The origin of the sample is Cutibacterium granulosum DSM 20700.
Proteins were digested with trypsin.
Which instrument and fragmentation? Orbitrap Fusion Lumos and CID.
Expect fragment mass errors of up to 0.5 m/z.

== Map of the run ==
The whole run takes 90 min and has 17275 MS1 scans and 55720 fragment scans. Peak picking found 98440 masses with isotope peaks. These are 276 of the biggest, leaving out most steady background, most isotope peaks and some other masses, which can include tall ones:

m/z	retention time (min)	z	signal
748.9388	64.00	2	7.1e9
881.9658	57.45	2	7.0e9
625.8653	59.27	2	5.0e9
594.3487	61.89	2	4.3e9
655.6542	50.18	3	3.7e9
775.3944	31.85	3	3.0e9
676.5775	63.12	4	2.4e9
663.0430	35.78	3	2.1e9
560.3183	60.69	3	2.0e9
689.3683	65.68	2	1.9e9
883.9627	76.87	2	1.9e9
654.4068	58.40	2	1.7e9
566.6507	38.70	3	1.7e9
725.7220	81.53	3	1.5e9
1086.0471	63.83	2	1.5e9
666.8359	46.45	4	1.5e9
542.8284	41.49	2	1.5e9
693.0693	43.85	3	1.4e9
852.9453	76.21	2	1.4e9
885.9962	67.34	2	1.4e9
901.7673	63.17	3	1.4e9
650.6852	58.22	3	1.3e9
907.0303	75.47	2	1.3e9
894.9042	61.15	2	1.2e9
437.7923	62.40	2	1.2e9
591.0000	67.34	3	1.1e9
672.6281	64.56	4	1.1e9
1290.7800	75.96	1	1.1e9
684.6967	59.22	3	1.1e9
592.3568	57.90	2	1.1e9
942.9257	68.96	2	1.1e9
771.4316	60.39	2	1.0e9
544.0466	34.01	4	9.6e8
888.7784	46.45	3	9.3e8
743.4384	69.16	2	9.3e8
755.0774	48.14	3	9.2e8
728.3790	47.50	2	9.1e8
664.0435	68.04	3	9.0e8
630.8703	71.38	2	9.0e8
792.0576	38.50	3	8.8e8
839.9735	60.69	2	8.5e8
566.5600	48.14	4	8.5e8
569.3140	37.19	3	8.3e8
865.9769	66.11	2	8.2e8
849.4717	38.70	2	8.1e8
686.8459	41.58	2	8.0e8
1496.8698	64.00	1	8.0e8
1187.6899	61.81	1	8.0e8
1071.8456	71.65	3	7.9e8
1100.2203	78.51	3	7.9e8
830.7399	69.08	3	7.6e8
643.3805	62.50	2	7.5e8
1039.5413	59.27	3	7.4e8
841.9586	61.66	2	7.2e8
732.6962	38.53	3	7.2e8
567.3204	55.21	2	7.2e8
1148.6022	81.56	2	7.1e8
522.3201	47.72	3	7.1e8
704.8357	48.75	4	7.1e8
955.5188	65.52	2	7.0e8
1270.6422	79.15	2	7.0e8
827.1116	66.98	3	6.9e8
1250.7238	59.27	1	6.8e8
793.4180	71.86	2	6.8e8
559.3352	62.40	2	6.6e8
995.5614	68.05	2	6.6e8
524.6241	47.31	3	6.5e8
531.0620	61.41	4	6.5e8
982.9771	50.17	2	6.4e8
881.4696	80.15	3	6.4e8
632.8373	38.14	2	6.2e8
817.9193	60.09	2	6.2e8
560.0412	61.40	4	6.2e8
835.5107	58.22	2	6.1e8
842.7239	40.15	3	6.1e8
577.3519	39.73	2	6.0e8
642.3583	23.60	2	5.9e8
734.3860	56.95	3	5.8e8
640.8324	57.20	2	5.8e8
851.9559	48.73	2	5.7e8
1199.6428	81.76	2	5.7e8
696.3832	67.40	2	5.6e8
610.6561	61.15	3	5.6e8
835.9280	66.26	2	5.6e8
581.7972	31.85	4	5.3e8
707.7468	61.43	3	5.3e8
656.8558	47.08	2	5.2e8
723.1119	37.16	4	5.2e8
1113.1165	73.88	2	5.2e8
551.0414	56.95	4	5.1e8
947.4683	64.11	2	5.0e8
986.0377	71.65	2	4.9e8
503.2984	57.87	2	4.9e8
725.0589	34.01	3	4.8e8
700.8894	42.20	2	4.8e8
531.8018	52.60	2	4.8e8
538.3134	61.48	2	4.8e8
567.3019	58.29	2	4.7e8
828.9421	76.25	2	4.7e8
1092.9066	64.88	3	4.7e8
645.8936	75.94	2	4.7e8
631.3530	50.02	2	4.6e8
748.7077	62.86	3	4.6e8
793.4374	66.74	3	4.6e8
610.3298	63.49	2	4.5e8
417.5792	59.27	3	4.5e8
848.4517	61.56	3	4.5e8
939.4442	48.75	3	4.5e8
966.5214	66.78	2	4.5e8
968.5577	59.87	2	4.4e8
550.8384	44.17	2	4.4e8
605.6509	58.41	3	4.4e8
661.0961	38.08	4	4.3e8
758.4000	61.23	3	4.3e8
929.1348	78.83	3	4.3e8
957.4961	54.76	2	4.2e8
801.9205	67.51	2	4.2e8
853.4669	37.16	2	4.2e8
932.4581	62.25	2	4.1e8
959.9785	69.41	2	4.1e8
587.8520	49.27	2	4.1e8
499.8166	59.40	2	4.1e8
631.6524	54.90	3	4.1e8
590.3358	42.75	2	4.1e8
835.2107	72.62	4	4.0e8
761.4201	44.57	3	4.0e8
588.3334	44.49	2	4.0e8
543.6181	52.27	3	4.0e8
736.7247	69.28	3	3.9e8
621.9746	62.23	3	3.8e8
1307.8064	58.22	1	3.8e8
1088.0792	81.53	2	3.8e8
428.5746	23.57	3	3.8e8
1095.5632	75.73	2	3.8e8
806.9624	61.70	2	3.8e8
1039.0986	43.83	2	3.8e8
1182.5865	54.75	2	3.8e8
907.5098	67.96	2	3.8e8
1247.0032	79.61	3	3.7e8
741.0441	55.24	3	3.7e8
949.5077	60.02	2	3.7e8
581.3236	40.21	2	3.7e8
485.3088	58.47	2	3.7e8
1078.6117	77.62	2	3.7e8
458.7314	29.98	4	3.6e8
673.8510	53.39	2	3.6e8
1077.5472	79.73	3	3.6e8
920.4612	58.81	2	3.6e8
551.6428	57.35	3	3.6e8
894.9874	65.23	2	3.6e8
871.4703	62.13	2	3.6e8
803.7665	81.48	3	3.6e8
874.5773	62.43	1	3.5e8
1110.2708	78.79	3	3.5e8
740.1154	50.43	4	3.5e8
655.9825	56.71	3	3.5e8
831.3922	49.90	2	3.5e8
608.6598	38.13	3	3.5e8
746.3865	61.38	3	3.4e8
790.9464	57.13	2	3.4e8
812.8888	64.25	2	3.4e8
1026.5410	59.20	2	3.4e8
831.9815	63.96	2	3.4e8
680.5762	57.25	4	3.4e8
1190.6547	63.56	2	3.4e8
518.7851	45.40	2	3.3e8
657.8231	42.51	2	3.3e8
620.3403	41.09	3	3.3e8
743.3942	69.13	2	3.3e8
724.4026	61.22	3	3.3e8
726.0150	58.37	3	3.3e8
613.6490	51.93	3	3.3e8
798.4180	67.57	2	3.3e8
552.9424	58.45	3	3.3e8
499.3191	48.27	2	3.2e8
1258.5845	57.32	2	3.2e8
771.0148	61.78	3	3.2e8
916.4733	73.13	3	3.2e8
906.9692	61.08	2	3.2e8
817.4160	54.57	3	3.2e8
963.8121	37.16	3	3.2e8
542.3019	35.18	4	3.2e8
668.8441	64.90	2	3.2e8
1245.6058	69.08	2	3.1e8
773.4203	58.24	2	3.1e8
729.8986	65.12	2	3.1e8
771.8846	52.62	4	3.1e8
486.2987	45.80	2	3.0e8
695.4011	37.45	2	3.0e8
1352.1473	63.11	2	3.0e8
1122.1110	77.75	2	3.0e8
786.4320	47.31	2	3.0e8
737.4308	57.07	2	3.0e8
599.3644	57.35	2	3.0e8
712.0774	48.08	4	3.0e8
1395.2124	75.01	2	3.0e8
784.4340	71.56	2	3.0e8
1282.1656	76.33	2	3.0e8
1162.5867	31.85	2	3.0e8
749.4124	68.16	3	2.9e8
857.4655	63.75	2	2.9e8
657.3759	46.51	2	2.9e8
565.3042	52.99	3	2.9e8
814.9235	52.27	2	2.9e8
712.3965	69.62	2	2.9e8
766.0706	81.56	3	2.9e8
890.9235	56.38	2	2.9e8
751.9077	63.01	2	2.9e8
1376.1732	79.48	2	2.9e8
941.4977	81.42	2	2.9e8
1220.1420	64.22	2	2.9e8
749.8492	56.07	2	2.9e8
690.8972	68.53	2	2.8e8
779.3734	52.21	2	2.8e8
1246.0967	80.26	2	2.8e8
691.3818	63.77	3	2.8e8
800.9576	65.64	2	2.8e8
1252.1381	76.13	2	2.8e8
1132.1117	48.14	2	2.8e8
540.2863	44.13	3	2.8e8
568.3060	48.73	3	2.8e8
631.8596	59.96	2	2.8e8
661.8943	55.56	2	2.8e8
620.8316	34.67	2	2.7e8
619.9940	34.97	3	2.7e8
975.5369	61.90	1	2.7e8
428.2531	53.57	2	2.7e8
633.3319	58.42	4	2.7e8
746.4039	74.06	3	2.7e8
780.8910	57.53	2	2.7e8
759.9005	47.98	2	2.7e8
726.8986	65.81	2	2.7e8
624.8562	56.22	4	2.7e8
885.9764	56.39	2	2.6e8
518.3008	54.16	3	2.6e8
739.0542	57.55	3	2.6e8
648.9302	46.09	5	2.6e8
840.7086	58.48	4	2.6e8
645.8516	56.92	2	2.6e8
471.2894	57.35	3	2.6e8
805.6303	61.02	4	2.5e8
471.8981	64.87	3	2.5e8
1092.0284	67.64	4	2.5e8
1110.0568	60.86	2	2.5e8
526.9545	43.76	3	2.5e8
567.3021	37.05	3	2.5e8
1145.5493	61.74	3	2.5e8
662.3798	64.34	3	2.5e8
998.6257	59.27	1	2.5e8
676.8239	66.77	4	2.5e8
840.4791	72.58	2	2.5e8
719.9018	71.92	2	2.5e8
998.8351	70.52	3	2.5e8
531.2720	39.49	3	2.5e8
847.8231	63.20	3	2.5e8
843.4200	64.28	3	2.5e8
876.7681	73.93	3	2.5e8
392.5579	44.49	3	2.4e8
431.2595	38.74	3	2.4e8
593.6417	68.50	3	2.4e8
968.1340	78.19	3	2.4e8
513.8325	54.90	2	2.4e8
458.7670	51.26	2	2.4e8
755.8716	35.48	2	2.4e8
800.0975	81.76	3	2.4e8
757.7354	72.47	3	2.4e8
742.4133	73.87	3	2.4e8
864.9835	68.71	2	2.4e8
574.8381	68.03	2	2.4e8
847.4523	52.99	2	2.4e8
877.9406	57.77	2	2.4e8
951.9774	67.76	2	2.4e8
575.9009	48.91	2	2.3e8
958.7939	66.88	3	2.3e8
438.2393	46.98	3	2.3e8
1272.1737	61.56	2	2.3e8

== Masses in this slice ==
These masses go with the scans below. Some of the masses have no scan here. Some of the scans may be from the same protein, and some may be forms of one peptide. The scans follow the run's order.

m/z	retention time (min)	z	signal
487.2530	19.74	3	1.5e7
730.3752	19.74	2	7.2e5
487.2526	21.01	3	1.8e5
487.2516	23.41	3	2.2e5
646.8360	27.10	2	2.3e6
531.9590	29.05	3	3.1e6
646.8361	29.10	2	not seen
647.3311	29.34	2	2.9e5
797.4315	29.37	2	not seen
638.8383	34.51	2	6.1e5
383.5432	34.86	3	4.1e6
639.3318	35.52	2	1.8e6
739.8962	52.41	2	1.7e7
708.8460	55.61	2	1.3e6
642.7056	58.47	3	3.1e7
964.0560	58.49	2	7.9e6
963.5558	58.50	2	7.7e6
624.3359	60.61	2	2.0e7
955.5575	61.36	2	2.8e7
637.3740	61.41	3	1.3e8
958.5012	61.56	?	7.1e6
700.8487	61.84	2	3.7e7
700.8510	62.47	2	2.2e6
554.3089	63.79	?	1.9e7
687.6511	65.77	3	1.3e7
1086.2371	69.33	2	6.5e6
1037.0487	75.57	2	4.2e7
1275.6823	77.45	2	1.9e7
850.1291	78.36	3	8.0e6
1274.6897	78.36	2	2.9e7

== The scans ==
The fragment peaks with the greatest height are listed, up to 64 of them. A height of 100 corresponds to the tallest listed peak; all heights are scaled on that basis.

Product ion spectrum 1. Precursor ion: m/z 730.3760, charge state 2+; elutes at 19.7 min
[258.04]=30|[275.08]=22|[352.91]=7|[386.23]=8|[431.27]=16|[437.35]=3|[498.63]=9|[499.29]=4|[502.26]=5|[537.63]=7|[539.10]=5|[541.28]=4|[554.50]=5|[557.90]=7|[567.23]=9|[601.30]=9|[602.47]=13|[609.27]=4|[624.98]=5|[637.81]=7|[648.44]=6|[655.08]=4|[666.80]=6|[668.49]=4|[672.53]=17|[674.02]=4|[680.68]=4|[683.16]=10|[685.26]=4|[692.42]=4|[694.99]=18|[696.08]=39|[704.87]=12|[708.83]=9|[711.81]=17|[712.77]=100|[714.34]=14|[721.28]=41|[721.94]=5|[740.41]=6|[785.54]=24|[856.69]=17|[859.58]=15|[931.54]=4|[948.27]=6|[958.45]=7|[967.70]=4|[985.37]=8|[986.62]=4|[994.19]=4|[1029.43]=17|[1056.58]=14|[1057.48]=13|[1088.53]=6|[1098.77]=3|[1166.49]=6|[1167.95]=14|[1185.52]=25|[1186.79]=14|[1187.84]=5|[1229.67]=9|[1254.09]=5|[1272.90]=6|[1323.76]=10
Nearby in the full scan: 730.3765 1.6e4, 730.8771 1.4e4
Interpreted peaks:
- 721.28: p-H2O++
- 1185.52: y12
- 785.54: y8
- 275.08: b2
- 1029.43: b10
- 856.69: y9
- 431.27: y4
- 859.58: b8
- 714.34: y7
- 1056.58: y11
- 601.30: y6
- 985.37: y10
- 386.23: b3-H2O
- 958.45: b9
- 502.26: y5
Peptide: HHEAEAAIVAQAGR
Reliability: firm, 99%

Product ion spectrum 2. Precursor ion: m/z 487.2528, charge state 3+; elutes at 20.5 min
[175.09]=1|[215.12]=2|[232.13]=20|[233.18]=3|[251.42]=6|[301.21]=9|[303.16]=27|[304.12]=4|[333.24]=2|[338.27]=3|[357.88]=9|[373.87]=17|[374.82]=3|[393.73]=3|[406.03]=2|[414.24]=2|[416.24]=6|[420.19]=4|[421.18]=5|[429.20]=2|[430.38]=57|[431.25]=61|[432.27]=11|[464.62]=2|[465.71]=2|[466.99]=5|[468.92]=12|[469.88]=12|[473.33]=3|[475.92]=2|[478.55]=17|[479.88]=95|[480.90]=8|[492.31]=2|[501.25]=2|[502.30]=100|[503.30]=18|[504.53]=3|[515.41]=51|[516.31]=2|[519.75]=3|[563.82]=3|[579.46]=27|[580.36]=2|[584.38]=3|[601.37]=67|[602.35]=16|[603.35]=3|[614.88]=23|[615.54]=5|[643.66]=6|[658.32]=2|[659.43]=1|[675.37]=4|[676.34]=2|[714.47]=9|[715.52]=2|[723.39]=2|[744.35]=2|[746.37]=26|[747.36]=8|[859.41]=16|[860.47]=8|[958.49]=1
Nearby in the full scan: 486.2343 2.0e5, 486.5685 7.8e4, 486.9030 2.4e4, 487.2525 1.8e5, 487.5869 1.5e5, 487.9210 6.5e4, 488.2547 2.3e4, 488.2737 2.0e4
The same neutral mass as scan 1, in a different charge state. Recurring here: scan 1's b8, b9, y4, y5, y6 and y7.
Interpreted peaks:
- 502.30: y5
- 479.88: b9++
- 601.37: y6
- 431.25: y4
- 430.38: b8++
- 515.41: b10++
- 303.16: y3
- 579.46: b11++
- 746.37: b7
- 614.88: b12++
- 232.13: y2
- 503.30: y5 isotope
- 373.87: b7++
- 859.41: b8
- 602.35: y6 isotope
- 432.27: y4 isotope
- 357.88: y7++
- 714.47: y7
- 301.21: y6++
- 747.36: b7 isotope
- 860.47: b8 isotope
- 421.18: b8-H2O++
- 675.37: b6
- 338.27: b6++
- 414.24: y4-NH3
- 676.34: b6 isotope
- 715.52: y7 isotope
- 958.49: b9
- 175.09: y1
Peptide: HHEAEAAIVAQAGR
Reliability: firm, 99%

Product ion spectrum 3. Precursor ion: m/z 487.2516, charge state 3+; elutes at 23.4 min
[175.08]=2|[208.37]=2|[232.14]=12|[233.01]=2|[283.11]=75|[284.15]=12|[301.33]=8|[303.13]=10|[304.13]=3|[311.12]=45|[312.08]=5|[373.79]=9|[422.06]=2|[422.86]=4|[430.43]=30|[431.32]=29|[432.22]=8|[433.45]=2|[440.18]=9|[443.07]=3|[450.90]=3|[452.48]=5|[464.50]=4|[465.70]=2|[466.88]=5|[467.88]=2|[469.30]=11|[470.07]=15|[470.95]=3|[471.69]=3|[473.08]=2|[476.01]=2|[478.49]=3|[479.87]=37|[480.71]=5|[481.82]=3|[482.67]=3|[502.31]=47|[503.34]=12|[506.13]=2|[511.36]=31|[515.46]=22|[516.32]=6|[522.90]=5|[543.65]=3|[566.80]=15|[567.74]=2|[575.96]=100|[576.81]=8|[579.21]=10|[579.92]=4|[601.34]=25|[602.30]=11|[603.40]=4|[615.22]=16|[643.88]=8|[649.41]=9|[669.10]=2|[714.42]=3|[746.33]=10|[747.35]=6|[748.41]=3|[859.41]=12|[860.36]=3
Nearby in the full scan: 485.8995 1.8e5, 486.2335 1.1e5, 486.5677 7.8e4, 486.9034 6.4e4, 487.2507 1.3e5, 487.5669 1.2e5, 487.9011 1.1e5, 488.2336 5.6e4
Same precursor as scan 2, but 3 min later. Shared peaks include that scan's b11++, b12++, y1, y2, y3, y5, y6 and y7.
Interpreted peaks:
- 502.31: y5
- 479.87: b9++
- 430.43: b8++
- 601.34: y6
- 515.46: b10++
- 615.22: b12++
- 503.34: y5 isotope
- 859.41: b8
- 232.14: y2
- 602.30: y6 isotope
- 579.21: b11++
- 303.13: y3
- 746.33: b7
- 373.79: b7++
- 747.35: b7 isotope
- 714.42: y7
- 860.36: b8 isotope
- 175.08: y1
Peptide: HHEAEAAIVAQAGR
Reliability: firm, 99%

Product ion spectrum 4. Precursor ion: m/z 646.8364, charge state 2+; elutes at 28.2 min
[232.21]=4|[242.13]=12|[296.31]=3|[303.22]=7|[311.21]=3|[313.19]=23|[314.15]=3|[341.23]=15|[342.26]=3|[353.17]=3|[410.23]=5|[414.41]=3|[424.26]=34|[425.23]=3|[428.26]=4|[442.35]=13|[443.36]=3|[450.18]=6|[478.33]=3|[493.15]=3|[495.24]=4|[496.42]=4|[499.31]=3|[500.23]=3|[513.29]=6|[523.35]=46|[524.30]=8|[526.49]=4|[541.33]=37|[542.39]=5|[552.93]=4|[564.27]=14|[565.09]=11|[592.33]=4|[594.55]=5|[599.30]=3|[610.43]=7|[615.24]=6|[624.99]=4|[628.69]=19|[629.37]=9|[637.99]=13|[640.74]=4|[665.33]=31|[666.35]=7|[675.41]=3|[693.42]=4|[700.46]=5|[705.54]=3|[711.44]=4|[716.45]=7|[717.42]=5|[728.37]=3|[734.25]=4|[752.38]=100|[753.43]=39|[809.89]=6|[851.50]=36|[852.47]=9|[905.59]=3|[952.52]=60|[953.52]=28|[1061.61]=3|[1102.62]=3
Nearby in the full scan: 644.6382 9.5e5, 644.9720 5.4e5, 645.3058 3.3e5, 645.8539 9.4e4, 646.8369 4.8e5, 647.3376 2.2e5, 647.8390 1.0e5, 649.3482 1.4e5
Interpreted peaks:
- 752.38: y7
- 952.52: y9
- 523.35: b6-H2O
- 753.43: y7 isotope
- 541.33: b6
- 851.50: y8
- 424.26: b5-H2O
- 665.33: y6
- 953.52: y9 isotope
- 313.19: a4
- 341.23: b4
- 564.27: y5
- 637.99: p-H2O++
- 442.35: b5
- 242.13: b3
- 852.47: y8 isotope
- 524.30: b6-H2O isotope
- 610.43: b7-H2O
- 666.35: y6 isotope
- 303.22: y3
- 450.18: y4
- 542.39: b6 isotope
- 711.44: b8-H2O
- 232.21: y2
- 443.36: b5 isotope
- 1061.61: b11
Peptide: LGAVTVSTNM[Oxidation]AGR
Reliability: firm, 99%

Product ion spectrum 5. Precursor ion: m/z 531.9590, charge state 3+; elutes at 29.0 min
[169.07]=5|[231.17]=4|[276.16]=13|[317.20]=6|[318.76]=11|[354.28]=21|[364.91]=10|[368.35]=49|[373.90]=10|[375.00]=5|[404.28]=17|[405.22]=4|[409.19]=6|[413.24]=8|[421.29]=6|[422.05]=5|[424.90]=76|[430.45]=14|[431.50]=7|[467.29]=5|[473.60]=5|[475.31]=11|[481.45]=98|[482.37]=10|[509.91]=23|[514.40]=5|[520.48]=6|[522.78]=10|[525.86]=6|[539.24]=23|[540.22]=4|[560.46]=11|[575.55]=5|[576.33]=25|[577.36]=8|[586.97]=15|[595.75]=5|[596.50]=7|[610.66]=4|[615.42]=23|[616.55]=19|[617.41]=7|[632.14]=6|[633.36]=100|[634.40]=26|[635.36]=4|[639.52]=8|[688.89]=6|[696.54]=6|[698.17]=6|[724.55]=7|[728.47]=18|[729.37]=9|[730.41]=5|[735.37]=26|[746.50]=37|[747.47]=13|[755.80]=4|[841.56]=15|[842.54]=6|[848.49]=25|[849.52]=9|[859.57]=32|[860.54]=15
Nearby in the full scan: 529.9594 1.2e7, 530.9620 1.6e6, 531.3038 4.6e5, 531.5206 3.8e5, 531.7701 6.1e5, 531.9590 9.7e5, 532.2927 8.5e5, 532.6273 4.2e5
Interpreted peaks:
- 633.36: y7
- 481.45: b9++
- 424.90: b8++
- 368.35: b7++
- 746.50: y8
- 859.57: y9
- 634.40: y7 isotope
- 735.37: b7
- 848.49: b8
- 576.33: y6
- 615.42: y7-H2O
- 509.91: b10++
- 539.24: b5
- 354.28: b3
- 404.28: y4
- 841.56: y9-H2O
- 860.54: y9 isotope
- 586.97: b12-H2O++
- 430.45: y9++
- 747.47: y8 isotope
- 318.76: b6++
- 475.31: y5
- 560.46: b11++
- 364.91: y8-H2O++
- 373.90: y8++
- 849.52: b8 isotope
- 639.52: b13++
- 577.36: y6 isotope
- 724.55: b15++
- 688.89: b14++
- 317.20: y3
- 595.75: b12++
- 540.22: b5 isotope
- 405.22: y4 isotope
Peptide: HESGQPVLIGTASVAK
Reliability: firm, 99%

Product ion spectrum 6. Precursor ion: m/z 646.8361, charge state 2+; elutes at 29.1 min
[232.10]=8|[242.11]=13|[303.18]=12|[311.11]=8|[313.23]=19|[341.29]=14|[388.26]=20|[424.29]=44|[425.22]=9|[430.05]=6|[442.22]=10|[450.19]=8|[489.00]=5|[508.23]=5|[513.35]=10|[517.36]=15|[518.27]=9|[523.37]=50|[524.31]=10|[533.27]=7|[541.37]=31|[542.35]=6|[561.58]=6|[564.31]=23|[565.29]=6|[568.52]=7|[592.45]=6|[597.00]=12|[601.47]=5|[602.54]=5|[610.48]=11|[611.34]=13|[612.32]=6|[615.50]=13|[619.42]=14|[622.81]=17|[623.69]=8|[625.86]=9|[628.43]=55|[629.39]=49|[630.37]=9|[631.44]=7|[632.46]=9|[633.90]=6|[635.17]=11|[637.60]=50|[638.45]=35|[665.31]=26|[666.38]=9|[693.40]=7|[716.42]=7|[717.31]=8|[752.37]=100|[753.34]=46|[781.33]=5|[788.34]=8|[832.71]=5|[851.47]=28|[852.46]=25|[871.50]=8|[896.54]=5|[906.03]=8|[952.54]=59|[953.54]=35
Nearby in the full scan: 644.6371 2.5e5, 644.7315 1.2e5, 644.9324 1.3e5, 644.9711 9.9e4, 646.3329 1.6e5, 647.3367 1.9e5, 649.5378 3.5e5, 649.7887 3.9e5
The same precursor as scan 4. Recurring here: scan 4's y2, y3, y4, y5, y6, y7, y8 and y9.
Interpreted peaks:
- 752.37: y7
- 952.54: y9
- 628.43: b7
- 523.37: b6-H2O
- 637.60: p-H2O++
- 753.34: y7 isotope
- 424.29: b5-H2O
- 953.54: y9 isotope
- 541.37: b6
- 851.47: y8
- 665.31: y6
- 564.31: y5
- 313.23: a4
- 341.29: b4
- 242.11: b3
- 303.18: y3
- 610.48: b7-H2O
- 442.22: b5
- 513.35: a6
- 524.31: b6-H2O isotope
- 666.38: y6 isotope
- 425.22: b5-H2O isotope
- 450.19: y4
- 232.10: y2
- 542.35: b6 isotope
- 565.29: y5 isotope
Peptide: LGAVTVSTNM[Oxidation]AGR
Reliability: firm, 99%

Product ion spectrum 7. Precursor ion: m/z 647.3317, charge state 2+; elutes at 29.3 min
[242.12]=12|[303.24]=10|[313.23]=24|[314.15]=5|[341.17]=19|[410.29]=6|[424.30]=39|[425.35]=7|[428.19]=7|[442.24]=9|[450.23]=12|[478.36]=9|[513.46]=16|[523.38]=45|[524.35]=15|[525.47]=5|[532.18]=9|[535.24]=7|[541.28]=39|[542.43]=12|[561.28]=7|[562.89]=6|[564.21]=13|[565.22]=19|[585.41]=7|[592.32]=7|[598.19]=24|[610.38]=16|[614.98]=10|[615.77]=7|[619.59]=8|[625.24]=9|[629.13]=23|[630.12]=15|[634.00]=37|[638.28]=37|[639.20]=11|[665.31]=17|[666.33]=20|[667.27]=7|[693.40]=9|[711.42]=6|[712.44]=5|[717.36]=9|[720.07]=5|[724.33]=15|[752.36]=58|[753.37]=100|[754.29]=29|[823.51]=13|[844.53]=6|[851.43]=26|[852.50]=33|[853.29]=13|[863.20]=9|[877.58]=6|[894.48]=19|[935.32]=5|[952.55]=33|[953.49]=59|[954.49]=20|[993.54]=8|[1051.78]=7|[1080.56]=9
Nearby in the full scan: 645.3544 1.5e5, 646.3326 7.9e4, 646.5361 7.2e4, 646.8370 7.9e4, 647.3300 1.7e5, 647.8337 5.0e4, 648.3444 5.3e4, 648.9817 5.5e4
Compared with scan 4, this peptide measures about 0.99 Da heavier. Shared peaks include scan 4's b3, b4, b5, b6, y3 and y4.
Interpreted peaks:
- 753.37: y7
- 953.49: y9
- 523.38: b6-H2O
- 541.28: b6
- 424.30: b5-H2O
- 638.28: p-H2O++
- 852.50: y8
- 754.29: y7 isotope
- 313.23: a4
- 954.49: y9 isotope
- 666.33: y6
- 341.17: b4
- 565.22: y5
- 610.38: b7-H2O
- 524.35: b6-H2O isotope
- 242.12: b3
- 542.43: b6 isotope
- 450.23: y4
- 303.24: y3
- 442.24: b5
- 667.27: y6 isotope
- 425.35: b5-H2O isotope
- 711.42: b8-H2O
- 844.53: b9
- 935.32: y9-H2O
Peptide: LGAVTVSTN[Deamidated]M[Oxidation]AGR
Reliability: good, 90%
Alternatives: LGAVTVSTNM[Oxidation]AGR as its M+1 isotope (speculative, 5%)
The 1 Da shift has two readings: isotope or deamidation.

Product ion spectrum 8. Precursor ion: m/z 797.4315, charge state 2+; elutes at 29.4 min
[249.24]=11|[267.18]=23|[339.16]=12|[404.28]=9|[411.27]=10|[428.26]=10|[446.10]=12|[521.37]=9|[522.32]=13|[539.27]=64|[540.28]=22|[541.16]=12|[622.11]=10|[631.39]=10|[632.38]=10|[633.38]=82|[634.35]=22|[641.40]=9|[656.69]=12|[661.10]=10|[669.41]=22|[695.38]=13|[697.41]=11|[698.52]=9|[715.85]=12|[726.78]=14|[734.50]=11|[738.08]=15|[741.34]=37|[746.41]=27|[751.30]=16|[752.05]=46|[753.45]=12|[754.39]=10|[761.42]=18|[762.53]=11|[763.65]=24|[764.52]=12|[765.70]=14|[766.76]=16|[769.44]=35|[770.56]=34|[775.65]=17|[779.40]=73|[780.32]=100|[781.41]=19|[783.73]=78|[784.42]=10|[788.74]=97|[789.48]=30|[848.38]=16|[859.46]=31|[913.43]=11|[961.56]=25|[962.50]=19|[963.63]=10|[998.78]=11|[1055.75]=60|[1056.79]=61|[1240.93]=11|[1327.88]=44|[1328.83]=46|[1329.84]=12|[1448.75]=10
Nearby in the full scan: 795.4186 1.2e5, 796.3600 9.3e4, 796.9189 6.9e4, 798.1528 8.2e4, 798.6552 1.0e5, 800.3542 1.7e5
Same neutral mass as scan 5, at another charge and at about the same time. The peaks in common include that scan's b5, b8, y4, y7, y8 and y9.
Interpreted peaks:
- 788.74: p-H2O++
- 633.38: y7
- 539.27: b5
- 1055.75: y11
- 1327.88: y14
- 859.46: y9
- 746.41: y8
- 961.56: b9
- 267.18: b2
- 540.28: b5 isotope
- 634.35: y7 isotope
- 962.50: b9 isotope
- 848.38: b8
- 522.32: b5-NH3
- 249.24: b2-H2O
- 411.27: b4
- 404.28: y4
Peptide: HESGQPVLIGTASVAK
Reliability: firm, 99%

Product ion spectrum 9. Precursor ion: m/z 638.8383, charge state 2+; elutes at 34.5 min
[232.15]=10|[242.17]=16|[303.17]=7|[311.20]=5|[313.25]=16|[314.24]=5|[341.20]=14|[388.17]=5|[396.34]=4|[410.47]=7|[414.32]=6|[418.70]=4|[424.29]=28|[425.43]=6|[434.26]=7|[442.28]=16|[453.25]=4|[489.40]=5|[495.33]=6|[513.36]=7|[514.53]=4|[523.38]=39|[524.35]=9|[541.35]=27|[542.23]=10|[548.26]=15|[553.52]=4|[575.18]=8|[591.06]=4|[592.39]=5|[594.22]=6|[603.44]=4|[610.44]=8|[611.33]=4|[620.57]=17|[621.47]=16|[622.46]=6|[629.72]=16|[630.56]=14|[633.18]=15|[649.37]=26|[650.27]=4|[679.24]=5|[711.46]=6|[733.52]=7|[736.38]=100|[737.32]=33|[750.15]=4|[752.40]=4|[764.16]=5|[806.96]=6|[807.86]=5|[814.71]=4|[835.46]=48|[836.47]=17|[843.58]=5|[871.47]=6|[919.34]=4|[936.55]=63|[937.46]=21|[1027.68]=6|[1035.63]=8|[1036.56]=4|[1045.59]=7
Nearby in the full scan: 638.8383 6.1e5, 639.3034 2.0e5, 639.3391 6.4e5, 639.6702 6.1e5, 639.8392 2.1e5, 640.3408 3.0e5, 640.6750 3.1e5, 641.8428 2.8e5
Compared with scan 6, this peptide measures about 16.00 Da lighter. Shared peaks include that scan's b3, b4, b5, b6, y2 and y3. Shifted by that mass: scan 6's y4 to 434.26, y5 to 548.26, y6 to 649.37, y7 to 736.38, y8 to 835.46.
Interpreted peaks:
- 736.38: y7
- 936.55: y9
- 835.46: y8
- 523.38: b6-H2O
- 737.32: y7 isotope
- 424.29: b5-H2O
- 541.35: b6
- 649.37: y6
- 937.46: y9 isotope
- 836.47: y8 isotope
- 313.25: a4
- 442.28: b5
- 629.72: p-H2O++
- 242.17: b3
- 548.26: y5
- 341.20: b4
- 542.23: b6 isotope
- 232.15: y2
- 524.35: b6-H2O isotope
- 610.44: b7-H2O
- 1035.63: y10
- 513.36: a6
- 434.26: y4
- 1045.59: b11
- 303.17: y3
- 425.43: b5-H2O isotope
- 414.32: a5
- 711.46: b8-H2O
- 843.58: b9
- 650.27: y6 isotope
- 1036.56: y10 isotope
Peptide: LGAVTVSTNMAGR
Reliability: firm, 99%

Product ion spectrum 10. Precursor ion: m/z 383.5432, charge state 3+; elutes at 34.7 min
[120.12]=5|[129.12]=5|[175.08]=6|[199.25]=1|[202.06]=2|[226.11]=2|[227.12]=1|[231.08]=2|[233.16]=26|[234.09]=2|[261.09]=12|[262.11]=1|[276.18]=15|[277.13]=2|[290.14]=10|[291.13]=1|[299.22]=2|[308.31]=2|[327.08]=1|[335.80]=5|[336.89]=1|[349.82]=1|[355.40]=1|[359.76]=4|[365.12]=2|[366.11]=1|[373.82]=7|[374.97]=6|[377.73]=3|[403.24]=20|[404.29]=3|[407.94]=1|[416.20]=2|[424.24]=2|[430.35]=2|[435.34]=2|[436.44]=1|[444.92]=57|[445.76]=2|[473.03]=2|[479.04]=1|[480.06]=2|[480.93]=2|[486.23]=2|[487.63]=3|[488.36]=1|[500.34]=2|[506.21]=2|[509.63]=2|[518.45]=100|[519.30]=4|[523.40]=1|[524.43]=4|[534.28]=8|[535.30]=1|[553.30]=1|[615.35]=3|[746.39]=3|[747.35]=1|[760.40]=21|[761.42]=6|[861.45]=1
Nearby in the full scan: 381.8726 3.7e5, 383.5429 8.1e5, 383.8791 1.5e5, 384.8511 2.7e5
Interpreted peaks:
- 518.45: y8++
- 444.92: y7++
- 233.16: a2
- 760.40: y6
- 403.24: y3
- 261.09: b2
- 290.14: y2
- 534.28: y4
- 373.82: b6++
- 761.42: y6 isotope
- 175.08: y1
- 120.12: Imm-F
- 377.73: p-H2O+++
- 615.35: b5
- 746.39: b6
- 404.29: y3 isotope
- 535.30: y4 isotope
- 747.35: b6 isotope
Peptide: LFKPEMLDR
Reliability: firm, 99%

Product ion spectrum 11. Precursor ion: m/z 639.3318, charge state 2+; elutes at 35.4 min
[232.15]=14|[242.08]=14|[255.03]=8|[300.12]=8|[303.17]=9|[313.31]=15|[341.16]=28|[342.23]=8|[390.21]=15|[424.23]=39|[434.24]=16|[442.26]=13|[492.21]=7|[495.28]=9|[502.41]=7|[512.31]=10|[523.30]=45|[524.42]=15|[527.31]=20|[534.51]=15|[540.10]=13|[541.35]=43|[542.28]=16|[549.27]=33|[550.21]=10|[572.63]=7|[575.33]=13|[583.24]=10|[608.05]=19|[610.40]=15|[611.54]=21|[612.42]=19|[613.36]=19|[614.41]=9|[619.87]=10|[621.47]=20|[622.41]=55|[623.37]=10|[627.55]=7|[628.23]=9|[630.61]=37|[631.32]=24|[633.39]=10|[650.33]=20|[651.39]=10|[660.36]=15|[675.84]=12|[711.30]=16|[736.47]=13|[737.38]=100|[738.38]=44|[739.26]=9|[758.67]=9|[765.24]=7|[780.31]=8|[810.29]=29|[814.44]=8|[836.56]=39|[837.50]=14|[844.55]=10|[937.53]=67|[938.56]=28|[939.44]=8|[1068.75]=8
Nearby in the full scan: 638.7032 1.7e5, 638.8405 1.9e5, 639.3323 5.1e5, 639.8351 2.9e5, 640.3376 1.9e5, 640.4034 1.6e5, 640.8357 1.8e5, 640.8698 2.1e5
Against scan 9, the neutral mass is about 0.99 Da heavier. Shared peaks include that scan's b3, b4, b5, b6, y2, y3 and y4.
Interpreted peaks:
- 737.38: y7
- 937.53: y9
- 523.30: b6-H2O
- 738.38: y7 isotope
- 541.35: b6
- 424.23: b5-H2O
- 836.56: y8
- 630.61: p-H2O++
- 549.27: y5
- 341.16: b4
- 938.56: y9 isotope
- 650.33: y6
- 542.28: b6 isotope
- 434.24: y4
- 524.42: b6-H2O isotope
- 313.31: a4
- 610.40: b7-H2O
- 232.15: y2
- 242.08: b3
- 837.50: y8 isotope
- 442.26: b5
- 651.39: y6 isotope
- 844.55: b9
- 550.21: y5 isotope
- 303.17: y3
Peptide: LGAVTVSTN[Deamidated]MAGR
Reliability: firm, 99%

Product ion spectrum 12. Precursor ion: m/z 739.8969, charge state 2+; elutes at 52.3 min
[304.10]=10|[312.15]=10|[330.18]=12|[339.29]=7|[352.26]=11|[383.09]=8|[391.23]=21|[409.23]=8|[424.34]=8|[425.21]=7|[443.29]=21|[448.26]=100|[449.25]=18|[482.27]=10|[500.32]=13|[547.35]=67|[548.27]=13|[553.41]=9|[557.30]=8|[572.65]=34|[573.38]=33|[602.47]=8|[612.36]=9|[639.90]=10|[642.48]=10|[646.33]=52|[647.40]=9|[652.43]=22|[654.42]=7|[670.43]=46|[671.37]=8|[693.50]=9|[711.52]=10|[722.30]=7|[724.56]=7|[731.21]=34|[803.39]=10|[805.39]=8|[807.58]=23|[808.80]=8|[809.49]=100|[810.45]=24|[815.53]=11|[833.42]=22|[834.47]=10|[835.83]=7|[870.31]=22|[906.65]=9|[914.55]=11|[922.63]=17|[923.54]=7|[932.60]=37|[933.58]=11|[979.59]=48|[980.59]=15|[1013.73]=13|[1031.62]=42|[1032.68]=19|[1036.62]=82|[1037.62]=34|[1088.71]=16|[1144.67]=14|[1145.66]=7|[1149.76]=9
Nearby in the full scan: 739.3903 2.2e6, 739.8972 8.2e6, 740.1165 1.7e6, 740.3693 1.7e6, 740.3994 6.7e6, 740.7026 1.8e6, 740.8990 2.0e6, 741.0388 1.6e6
Interpreted peaks:
- 448.26: y4
- 809.49: y7
- 1036.62: y10
- 547.35: y5
- 646.33: y6
- 979.59: y9
- 670.43: b7
- 1031.62: b10
- 932.60: b9
- 731.21: p-H2O++
- 1037.62: y10 isotope
- 810.45: y7 isotope
- 833.42: b8
- 652.43: b7-H2O
- 443.29: b4
- 391.23: y3
- 1032.68: b10 isotope
- 449.25: y4 isotope
- 922.63: y8
- 1088.71: b11
- 980.59: y9 isotope
- 548.27: y5 isotope
- 500.32: b5
- 330.18: b3
- 815.53: b8-H2O
- 914.55: b9-H2O
- 933.58: b9 isotope
- 312.15: b3-H2O
- 482.27: b5-H2O
- 834.47: b8 isotope
- 639.90: y12++
- 304.10: y2
- 642.48: a7
- 647.40: y6 isotope
- 1149.76: y11
- 671.37: b7 isotope
- 557.30: b6
- 923.54: y8 isotope
Peptide: VTELGGLYVVGSER
Reliability: firm, 99%

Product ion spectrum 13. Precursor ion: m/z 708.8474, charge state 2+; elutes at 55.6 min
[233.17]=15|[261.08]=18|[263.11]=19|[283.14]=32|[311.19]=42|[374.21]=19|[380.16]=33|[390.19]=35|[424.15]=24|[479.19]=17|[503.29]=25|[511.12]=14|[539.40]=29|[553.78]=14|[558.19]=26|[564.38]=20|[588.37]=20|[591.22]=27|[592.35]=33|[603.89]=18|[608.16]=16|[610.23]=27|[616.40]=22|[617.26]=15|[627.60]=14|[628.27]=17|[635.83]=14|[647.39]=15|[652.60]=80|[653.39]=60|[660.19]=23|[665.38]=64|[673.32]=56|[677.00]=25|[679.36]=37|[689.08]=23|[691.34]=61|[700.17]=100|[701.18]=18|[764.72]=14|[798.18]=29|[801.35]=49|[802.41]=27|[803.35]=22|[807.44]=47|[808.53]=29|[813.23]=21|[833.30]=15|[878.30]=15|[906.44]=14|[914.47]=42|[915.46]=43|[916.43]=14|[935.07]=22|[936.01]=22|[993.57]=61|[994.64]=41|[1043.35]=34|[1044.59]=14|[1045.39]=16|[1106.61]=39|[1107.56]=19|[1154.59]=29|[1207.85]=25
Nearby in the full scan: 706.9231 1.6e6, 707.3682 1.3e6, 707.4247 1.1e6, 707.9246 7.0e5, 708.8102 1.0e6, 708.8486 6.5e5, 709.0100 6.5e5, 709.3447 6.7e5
Interpreted peaks:
- 700.17: p-H2O++
- 993.57: y8
- 807.44: y6
- 311.19: b2
- 994.64: y8 isotope
- 1106.61: y9
- 679.36: y5
- 592.35: b5-H2O
- 283.14: a2
- 808.53: y6 isotope
- 610.23: b5
- 424.15: b3
- 564.38: y4
- 1107.56: y9 isotope
- 553.78: y9++
- 906.44: y7
Peptide: FYLSVQDELM[Oxidation]R
Reliability: firm, 99%

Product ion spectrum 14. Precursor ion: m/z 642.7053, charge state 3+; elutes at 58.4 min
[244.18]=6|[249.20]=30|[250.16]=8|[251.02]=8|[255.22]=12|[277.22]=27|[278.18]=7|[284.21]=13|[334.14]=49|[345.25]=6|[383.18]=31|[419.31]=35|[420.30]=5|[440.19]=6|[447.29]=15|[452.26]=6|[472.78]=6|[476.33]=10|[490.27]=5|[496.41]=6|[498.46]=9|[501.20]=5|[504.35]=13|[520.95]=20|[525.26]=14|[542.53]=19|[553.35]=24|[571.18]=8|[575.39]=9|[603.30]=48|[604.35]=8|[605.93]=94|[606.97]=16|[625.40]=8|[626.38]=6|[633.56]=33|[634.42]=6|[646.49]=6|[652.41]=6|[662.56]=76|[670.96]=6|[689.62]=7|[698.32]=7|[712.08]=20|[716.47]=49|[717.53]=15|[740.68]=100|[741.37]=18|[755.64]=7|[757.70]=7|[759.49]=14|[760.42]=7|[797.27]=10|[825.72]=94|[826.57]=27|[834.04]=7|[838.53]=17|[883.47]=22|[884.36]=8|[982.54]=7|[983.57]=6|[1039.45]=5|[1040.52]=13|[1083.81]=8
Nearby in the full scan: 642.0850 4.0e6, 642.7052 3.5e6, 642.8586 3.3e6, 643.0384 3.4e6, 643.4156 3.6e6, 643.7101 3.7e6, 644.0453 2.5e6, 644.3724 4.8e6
Interpreted peaks:
- 740.68: y13++
- 825.72: y15++
- 605.93: y10++
- 662.56: y11++
- 716.47: b7
- 334.14: b3
- 603.30: b6
- 419.31: a4
- 249.20: a2
- 277.22: b2
- 712.08: y12++
- 717.53: b7 isotope
- 447.29: b4
- 504.35: b5
- 476.33: a5
- 797.27: y14++
- 575.39: a6
- 604.35: b6 isotope
- 982.54: y8-H2O
- 452.26: y7++
Peptide: IYGLGVIPIPTNRPM[Oxidation]IR
Reliability: firm, 99%

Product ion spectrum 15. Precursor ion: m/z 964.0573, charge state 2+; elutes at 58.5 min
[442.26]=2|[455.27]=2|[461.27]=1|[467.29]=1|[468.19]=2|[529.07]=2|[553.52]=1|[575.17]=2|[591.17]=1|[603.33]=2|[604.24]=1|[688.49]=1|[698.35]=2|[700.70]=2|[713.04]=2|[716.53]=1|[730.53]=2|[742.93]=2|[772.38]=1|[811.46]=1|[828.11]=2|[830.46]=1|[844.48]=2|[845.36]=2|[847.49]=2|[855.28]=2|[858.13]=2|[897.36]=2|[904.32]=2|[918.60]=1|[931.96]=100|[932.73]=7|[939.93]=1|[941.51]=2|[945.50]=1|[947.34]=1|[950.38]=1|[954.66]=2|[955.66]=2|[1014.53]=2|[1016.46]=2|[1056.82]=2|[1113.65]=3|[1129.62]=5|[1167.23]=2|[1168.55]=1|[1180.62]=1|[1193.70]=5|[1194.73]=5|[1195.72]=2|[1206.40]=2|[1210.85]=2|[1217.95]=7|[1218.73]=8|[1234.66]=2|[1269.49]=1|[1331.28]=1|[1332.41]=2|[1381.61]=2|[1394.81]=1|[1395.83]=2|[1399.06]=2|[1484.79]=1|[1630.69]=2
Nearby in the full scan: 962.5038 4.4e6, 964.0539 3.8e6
Interpreted peaks:
- 1193.70: y10-NH3
- 1113.65: y9
- 603.33: b6
- 604.24: b6 isotope
Peptide: IYGLGVIPIPTNRPM[Oxidation]IR as its M+1 isotope
Reliability: tentative, 60%
Alternatives: something unlisted (tentative, 40%)

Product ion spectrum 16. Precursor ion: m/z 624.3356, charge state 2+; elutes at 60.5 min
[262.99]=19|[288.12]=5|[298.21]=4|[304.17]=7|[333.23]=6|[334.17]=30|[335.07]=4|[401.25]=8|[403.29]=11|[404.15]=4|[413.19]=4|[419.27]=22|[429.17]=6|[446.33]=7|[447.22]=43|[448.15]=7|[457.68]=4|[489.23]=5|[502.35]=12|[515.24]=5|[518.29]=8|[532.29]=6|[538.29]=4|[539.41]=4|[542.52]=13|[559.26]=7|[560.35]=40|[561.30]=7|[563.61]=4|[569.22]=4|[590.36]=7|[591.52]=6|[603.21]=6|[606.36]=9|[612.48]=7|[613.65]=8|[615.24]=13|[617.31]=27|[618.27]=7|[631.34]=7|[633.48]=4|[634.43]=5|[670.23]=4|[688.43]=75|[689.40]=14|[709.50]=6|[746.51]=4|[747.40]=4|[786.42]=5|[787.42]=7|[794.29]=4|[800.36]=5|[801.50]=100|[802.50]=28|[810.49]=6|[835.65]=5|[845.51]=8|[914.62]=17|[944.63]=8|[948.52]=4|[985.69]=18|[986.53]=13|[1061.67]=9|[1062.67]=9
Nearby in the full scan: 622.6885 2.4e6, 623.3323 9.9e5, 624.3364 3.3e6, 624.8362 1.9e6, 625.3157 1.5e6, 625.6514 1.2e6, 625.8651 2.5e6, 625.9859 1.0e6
Interpreted peaks:
- 801.50: y7
- 688.43: y6
- 447.22: b4
- 560.35: b5
- 334.17: b3
- 802.50: y7 isotope
- 617.31: y5
- 419.27: a4
- 985.69: y9
- 914.62: y8
- 689.40: y6 isotope
- 615.24: p-H2O++
- 986.53: y9 isotope
- 502.35: y4
- 403.29: y3
- 845.51: b8
- 401.25: y7++
- 944.63: b9
- 304.17: y2
- 448.15: b4 isotope
- 561.30: b5 isotope
- 618.27: y5 isotope
- 631.34: b6
- 429.17: b4-H2O
- 746.51: b7
- 404.15: y3 isotope
Peptide: FDAIIADVVER
Reliability: firm, 99%

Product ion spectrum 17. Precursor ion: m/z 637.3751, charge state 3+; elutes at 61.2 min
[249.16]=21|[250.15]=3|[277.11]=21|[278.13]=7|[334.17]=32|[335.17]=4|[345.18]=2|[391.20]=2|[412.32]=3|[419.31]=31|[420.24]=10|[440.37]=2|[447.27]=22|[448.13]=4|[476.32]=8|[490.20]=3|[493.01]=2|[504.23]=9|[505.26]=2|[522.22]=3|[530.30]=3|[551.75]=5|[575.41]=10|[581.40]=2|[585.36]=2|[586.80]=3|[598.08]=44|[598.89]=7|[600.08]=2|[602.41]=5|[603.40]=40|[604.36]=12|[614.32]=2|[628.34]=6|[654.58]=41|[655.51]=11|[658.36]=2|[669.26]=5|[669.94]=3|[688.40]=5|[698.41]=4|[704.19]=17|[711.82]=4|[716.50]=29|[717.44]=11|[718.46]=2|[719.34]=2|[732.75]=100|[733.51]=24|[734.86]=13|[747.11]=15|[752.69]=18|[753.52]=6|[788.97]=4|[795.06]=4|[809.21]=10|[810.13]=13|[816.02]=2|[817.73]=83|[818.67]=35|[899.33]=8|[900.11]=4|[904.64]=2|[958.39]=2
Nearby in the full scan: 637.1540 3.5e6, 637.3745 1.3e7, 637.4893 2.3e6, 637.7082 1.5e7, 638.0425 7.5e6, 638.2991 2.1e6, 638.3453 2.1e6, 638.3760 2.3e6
Relative to scan 14, this peptide measures about 15.99 Da lighter. Recurring here: that scan's b2, b3, b4, b5, b6 and b7. Moved by the same mass, divided by the ion's charge: that scan's y10++ to 598.08, y11++ to 654.58, y12++ to 704.19, y13++ to 732.75, y14++ to 788.97.
Interpreted peaks:
- 732.75: y13++
- 817.73: y15++
- 598.08: y10++
- 654.58: y11++
- 603.40: b6
- 334.17: b3
- 419.31: y3
- 716.50: b7
- 447.27: b4
- 249.16: a2
- 277.11: b2
- 704.19: y12++
- 604.36: b6 isotope
- 717.44: b7 isotope
- 420.24: y3 isotope
- 575.41: a6
- 504.23: b5
- 899.33: y16++
- 476.32: a5
- 448.13: b4 isotope
- 788.97: y14++
- 585.36: b6-H2O
- 493.01: y8++
- 505.26: b5 isotope
Peptide: IYGLGVIPIPTNRPMIR
Reliability: firm, 99%

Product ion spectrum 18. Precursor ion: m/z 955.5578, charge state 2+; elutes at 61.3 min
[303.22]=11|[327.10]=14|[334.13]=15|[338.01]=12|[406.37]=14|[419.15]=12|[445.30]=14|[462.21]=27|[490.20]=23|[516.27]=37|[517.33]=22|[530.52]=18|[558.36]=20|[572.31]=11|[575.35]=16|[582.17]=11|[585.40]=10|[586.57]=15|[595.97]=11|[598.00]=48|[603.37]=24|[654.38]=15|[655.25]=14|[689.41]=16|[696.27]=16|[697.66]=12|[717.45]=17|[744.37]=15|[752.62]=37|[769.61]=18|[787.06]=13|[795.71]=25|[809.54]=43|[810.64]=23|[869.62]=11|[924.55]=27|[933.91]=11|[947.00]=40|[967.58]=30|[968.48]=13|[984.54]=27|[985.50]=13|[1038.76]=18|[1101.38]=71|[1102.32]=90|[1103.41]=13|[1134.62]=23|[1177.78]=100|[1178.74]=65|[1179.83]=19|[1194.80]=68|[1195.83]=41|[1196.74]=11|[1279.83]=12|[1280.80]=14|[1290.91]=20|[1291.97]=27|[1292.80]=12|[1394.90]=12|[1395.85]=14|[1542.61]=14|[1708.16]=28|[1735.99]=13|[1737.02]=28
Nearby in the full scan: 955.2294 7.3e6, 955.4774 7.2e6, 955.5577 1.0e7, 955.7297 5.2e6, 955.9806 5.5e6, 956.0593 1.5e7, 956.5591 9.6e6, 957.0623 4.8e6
Same neutral mass as scan 17, at another charge and at about the same time. Shared peaks include that scan's b3, b6, y3 and y10++.
Interpreted peaks:
- 1194.80: y10
- 598.00: y10++
- 1195.83: y10 isotope
- 947.00: p-H2O++
- 516.27: y4
- 984.54: y8
- 603.37: b6
- 575.35: a6
- 654.38: y5-H2O or y11++
- 334.13: b3
- 985.50: y8 isotope
- 1735.99: b16
- 1394.90: b13
- 419.15: y3
- 585.40: b6-H2O
Peptide: IYGLGVIPIPTNRPMIR
Reliability: good, 90%

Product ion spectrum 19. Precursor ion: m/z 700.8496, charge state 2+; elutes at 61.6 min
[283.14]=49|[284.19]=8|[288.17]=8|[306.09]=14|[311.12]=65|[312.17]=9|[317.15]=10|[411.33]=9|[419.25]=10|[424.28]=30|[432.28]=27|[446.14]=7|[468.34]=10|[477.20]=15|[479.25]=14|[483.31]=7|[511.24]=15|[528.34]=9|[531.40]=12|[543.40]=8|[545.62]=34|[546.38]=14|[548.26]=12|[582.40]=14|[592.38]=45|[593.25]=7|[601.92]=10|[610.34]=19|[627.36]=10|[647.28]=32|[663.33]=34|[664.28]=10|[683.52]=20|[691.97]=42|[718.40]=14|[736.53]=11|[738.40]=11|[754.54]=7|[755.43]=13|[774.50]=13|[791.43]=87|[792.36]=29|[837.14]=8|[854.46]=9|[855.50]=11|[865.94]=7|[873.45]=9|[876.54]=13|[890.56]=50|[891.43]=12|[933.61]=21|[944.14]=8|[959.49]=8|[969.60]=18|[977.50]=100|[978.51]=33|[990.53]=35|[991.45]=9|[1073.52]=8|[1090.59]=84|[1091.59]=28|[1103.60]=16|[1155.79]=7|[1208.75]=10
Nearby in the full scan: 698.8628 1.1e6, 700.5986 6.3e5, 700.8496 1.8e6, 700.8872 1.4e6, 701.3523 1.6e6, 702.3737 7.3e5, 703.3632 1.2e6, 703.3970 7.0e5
Relative to scan 13, the neutral mass is about 16.00 Da lighter. Recurring here: scan 13's b2, b3 and b5. Moved by the same mass: scan 13's y4 to 548.26, y5 to 663.33, y6 to 791.43, y7 to 890.56, y8 to 977.50.
Interpreted peaks:
- 977.50: y8
- 791.43: y6
- 1090.59: y9
- 311.12: b2
- 890.56: y7
- 283.14: a2
- 592.38: b5-H2O
- 691.97: p-H2O++
- 545.62: y9++
- 663.33: y5
- 978.51: y8 isotope
- 424.28: b3
- 792.36: y6 isotope
- 1091.59: y9 isotope
- 610.34: b5
- 511.24: b4
- 306.09: y2
- 582.40: a5
- 891.43: y7 isotope
- 548.26: y4
- 738.40: b6
- 664.28: y5 isotope
- 627.36: y10++
- 419.25: y3
- 873.45: y7-NH3
- 1073.52: y9-NH3
- 288.17: y2-H2O
- 959.49: y8-H2O
- 593.25: b5-H2O isotope
- 483.31: a4
Peptide: FYLSVQDELMR
Reliability: firm, 99%

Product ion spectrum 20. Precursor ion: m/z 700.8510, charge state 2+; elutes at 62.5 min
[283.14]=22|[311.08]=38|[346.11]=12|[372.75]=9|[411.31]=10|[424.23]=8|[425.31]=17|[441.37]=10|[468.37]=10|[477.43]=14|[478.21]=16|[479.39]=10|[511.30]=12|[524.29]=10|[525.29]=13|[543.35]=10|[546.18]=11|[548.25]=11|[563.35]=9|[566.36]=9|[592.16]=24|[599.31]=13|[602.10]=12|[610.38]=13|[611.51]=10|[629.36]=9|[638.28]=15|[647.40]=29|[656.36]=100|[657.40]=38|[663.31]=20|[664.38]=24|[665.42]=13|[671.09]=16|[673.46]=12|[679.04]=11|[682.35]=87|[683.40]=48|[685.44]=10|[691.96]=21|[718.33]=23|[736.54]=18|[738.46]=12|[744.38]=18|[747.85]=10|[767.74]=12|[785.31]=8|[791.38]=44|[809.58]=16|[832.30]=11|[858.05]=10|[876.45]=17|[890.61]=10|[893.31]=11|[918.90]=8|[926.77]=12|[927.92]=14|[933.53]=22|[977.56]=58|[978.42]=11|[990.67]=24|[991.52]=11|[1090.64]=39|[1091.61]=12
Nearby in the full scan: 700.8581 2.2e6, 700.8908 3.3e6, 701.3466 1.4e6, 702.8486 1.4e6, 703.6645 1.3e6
Same precursor as scan 19. Shared peaks include scan 19's b5, b6, y4, y5, y6, y7, y8 and y9.
Interpreted peaks:
- 977.56: y8
- 791.38: y6
- 1090.64: y9
- 311.08: b2
- 283.14: a2
- 691.96: p-H2O++
- 663.31: y5
- 610.38: b5
- 1091.61: y9 isotope
- 738.46: b6
- 511.30: b4
- 978.42: y8 isotope
- 548.25: y4
- 890.61: y7
- 424.23: b3
Peptide: FYLSVQDELMR
Reliability: firm, 99%

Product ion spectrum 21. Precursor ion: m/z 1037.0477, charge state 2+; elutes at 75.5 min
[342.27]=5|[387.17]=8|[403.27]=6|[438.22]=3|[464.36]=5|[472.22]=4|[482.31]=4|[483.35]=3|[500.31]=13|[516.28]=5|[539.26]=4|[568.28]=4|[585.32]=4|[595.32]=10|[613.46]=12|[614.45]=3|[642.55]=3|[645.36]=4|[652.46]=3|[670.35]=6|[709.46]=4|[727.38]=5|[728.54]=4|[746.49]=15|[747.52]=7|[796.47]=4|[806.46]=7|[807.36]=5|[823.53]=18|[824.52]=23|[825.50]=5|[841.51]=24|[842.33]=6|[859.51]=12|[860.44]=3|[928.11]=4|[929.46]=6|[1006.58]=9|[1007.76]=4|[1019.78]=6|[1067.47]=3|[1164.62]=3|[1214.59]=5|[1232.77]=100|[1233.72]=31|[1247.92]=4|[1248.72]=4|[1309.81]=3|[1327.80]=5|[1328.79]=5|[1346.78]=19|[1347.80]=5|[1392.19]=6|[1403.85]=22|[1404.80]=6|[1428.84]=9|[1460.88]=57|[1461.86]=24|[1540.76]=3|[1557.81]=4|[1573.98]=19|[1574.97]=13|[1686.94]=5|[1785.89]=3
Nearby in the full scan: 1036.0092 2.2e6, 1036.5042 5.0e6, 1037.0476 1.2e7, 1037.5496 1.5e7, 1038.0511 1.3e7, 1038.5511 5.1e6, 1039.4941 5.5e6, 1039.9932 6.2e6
Interpreted peaks:
- 1232.77: y10
- 1460.88: y13
- 1233.72: y10 isotope
- 841.51: b9
- 1461.86: y13 isotope
- 824.52: b9-NH3
- 1403.85: y12
- 1346.78: y11
- 1573.98: y14
- 823.53: b9-H2O
- 746.49: y6
- 500.31: b5
- 1574.97: y14 isotope
- 859.51: y7
- 613.46: b6
- 595.32: b6-H2O
- 1006.58: y8
- 1428.84: b14
- 387.17: b4
- 747.52: y6 isotope
- 1404.80: y12 isotope
- 842.33: b9 isotope
- 403.27: y3
- 670.35: b7
- 825.50: b9-NH3 isotope
- 1686.94: y15
- 727.38: b8
- 516.28: y4
- 1347.80: y11 isotope
- 1328.79: y11-H2O
- 1327.80: b13
- 1557.81: b15
- 645.36: y5
- 482.31: b5-H2O
- 709.46: b8-H2O
- 1007.76: y8 isotope
- 1785.89: b17
- 642.55: a7
- 1540.76: b15-NH3
- 652.46: b7-H2O
- 614.45: b6 isotope
- 860.44: y7 isotope
- 1309.81: b13-H2O
Peptide: GTDIILGGNPEFLTELDLR
Reliability: firm, 99%

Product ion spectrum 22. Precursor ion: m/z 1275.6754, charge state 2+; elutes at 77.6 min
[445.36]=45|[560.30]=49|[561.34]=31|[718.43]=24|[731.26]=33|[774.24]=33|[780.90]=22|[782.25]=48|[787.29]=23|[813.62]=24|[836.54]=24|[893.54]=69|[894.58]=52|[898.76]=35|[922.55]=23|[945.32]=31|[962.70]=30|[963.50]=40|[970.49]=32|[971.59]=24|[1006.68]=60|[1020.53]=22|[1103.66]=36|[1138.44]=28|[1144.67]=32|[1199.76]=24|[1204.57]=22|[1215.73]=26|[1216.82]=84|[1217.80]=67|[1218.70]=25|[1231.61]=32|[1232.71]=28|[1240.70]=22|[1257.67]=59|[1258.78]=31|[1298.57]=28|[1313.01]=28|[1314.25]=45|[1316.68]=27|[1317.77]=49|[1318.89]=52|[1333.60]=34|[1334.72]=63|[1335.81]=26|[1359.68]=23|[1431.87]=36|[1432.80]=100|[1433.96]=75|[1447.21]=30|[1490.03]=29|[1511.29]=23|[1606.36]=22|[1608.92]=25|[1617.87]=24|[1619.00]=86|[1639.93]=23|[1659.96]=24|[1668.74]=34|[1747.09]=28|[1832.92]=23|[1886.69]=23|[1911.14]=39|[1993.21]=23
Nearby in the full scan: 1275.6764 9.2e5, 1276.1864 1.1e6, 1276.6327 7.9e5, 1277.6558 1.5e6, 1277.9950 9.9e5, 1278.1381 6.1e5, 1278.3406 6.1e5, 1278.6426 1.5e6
Interpreted peaks:
- 1216.82: y11
- 893.54: y8
- 1217.80: y11 isotope
- 1334.72: b12
- 1006.68: y9
- 560.30: y5
- 1317.77: y12
- 445.36: y4
- 1431.87: y13
- 1747.09: y16
- 1316.68: b12-H2O
- 1215.73: b11-H2O
- 1335.81: b12 isotope
- 1199.76: y11-NH3
- 1617.87: y15
- 836.54: y7
- 1639.93: b15-H2O
- 1020.53: b9
Peptide: LGIEN[Deamidated]LYESVNTPLIGYLN[Deamidated]NAIK
Reliability: speculative, 35%
Alternatives: LGIEN[Deamidated]LYESVNTPLIGYLNN[Deamidated]AIK (speculative, 25%); LGIENLYESVN[Deamidated]TPLIGYLN[Deamidated]NAIK (speculative, 10%); LGIENLYESVN[Deamidated]TPLIGYLNN[Deamidated]AIK (speculative, 10%); something unlisted (speculative, 20%)
These differ only in where the modification sits.

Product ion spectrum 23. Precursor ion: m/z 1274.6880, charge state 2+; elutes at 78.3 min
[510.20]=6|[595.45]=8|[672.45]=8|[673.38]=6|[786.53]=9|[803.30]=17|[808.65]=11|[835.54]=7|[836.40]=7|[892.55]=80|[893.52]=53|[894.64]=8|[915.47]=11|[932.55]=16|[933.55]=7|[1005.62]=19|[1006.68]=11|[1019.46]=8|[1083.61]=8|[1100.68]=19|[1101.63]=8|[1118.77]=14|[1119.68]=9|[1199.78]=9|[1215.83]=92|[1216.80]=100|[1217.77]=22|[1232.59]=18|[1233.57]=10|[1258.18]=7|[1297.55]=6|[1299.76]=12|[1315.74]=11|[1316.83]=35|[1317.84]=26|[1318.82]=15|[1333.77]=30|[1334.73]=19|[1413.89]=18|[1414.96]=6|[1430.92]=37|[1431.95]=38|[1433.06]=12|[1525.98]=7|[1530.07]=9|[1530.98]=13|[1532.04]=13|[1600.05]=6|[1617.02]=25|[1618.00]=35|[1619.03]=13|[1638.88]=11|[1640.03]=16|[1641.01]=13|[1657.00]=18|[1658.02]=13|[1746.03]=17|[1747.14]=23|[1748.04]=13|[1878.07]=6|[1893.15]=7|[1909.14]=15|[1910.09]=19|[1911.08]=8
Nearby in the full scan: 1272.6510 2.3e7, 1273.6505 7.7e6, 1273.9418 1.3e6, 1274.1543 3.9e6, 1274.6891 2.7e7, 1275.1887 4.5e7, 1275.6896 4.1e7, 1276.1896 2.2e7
Interpreted peaks:
- 1215.83: y11
- 892.55: y8
- 893.52: y8 isotope
- 1431.95: y13 isotope
- 1430.92: y13
- 1316.83: y12
- 1333.77: b12
- 1317.84: y12 isotope
- 1617.02: y15
- 1334.73: b12 isotope
- 1100.68: b10-H2O or y10-H2O
- 1005.62: y9
- 1910.09: y17 isotope
- 1657.00: b15
- 1413.89: y13-NH3
- 1232.59: b11
- 1746.03: y16
- 1640.03: b15-NH3
- 932.55: b8
- 1909.14: y17
- 1118.77: y10
- 1641.01: b15-NH3 isotope
- 1658.02: b15 isotope
- 1299.76: y12-NH3
- 1638.88: b15-H2O
- 1006.68: y9 isotope
- 915.47: b8-NH3
- 1315.74: b12-H2O
- 1233.57: b11 isotope
- 786.53: b7-NH3
- 1119.68: y10 isotope
- 1530.07: y14
- 1019.46: b9
- 672.45: y6
- 1525.98: b14-H2O
- 835.54: y7
- 933.55: b8 isotope
- 1414.96: y13-NH3 isotope
- 510.20: b5-NH3
- 1600.05: y15-NH3
Peptide: LGIENLYESVNTPLIGYLNNAIK
Reliability: firm, 99%

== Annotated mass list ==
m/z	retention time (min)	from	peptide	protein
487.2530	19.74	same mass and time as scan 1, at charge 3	HHEAEAAIVAQAGR	secA
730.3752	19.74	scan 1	HHEAEAAIVAQAGR	secA
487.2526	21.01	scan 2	HHEAEAAIVAQAGR	secA
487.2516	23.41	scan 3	HHEAEAAIVAQAGR	secA
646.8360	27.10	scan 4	LGAVTVSTNM[Oxidation]AGR	secA
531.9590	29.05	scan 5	HESGQPVLIGTASVAK	secA
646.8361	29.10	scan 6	LGAVTVSTNM[Oxidation]AGR	secA
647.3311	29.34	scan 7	LGAVTVSTN[Deamidated]M[Oxidation]AGR	secA
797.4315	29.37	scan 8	HESGQPVLIGTASVAK	secA
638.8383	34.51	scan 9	LGAVTVSTNMAGR	secA
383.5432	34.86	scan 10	LFKPEMLDR	secA
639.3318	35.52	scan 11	LGAVTVSTN[Deamidated]MAGR	secA
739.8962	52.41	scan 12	VTELGGLYVVGSER	secA
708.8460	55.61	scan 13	FYLSVQDELM[Oxidation]R	secA
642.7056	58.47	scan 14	IYGLGVIPIPTNRPM[Oxidation]IR	secA
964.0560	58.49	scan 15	IYGLGVIPIPTNRPM[Oxidation]IR as its M+1 isotope (uncertain)	secA, if the peptide is right
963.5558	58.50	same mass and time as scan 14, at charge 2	IYGLGVIPIPTNRPM[Oxidation]IR	secA
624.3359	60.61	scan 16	FDAIIADVVER	secA
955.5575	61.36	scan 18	IYGLGVIPIPTNRPMIR	secA
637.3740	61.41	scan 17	IYGLGVIPIPTNRPMIR	secA
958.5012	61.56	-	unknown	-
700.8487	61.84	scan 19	FYLSVQDELMR	secA
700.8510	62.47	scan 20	FYLSVQDELMR	secA
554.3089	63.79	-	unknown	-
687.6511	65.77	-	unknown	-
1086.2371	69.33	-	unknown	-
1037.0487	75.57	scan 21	GTDIILGGNPEFLTELDLR	secA
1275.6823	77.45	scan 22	LGIEN[Deamidated]LYESVNTPLIGYLN[Deamidated]NAIK (only a guess)	secA, if the peptide is right
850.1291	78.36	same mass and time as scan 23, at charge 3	LGIENLYESVNTPLIGYLNNAIK	secA
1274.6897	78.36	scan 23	LGIENLYESVNTPLIGYLNNAIK	secA

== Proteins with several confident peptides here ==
- Scans 1, 2, 3, 4, 5, 6, 7, 8, 9, 10, 11, 12, 13, 14, 16, 17, 18, 19, 20, 21 and 23: 10 peptides of Protein translocase subunit SecA (secA, U1GM93). These scans cover residues 273-295, 384-400, 415-441, 463-508, 543-556 and 581-600 of its 913 residues. Scans 15 and 22 may belong here too.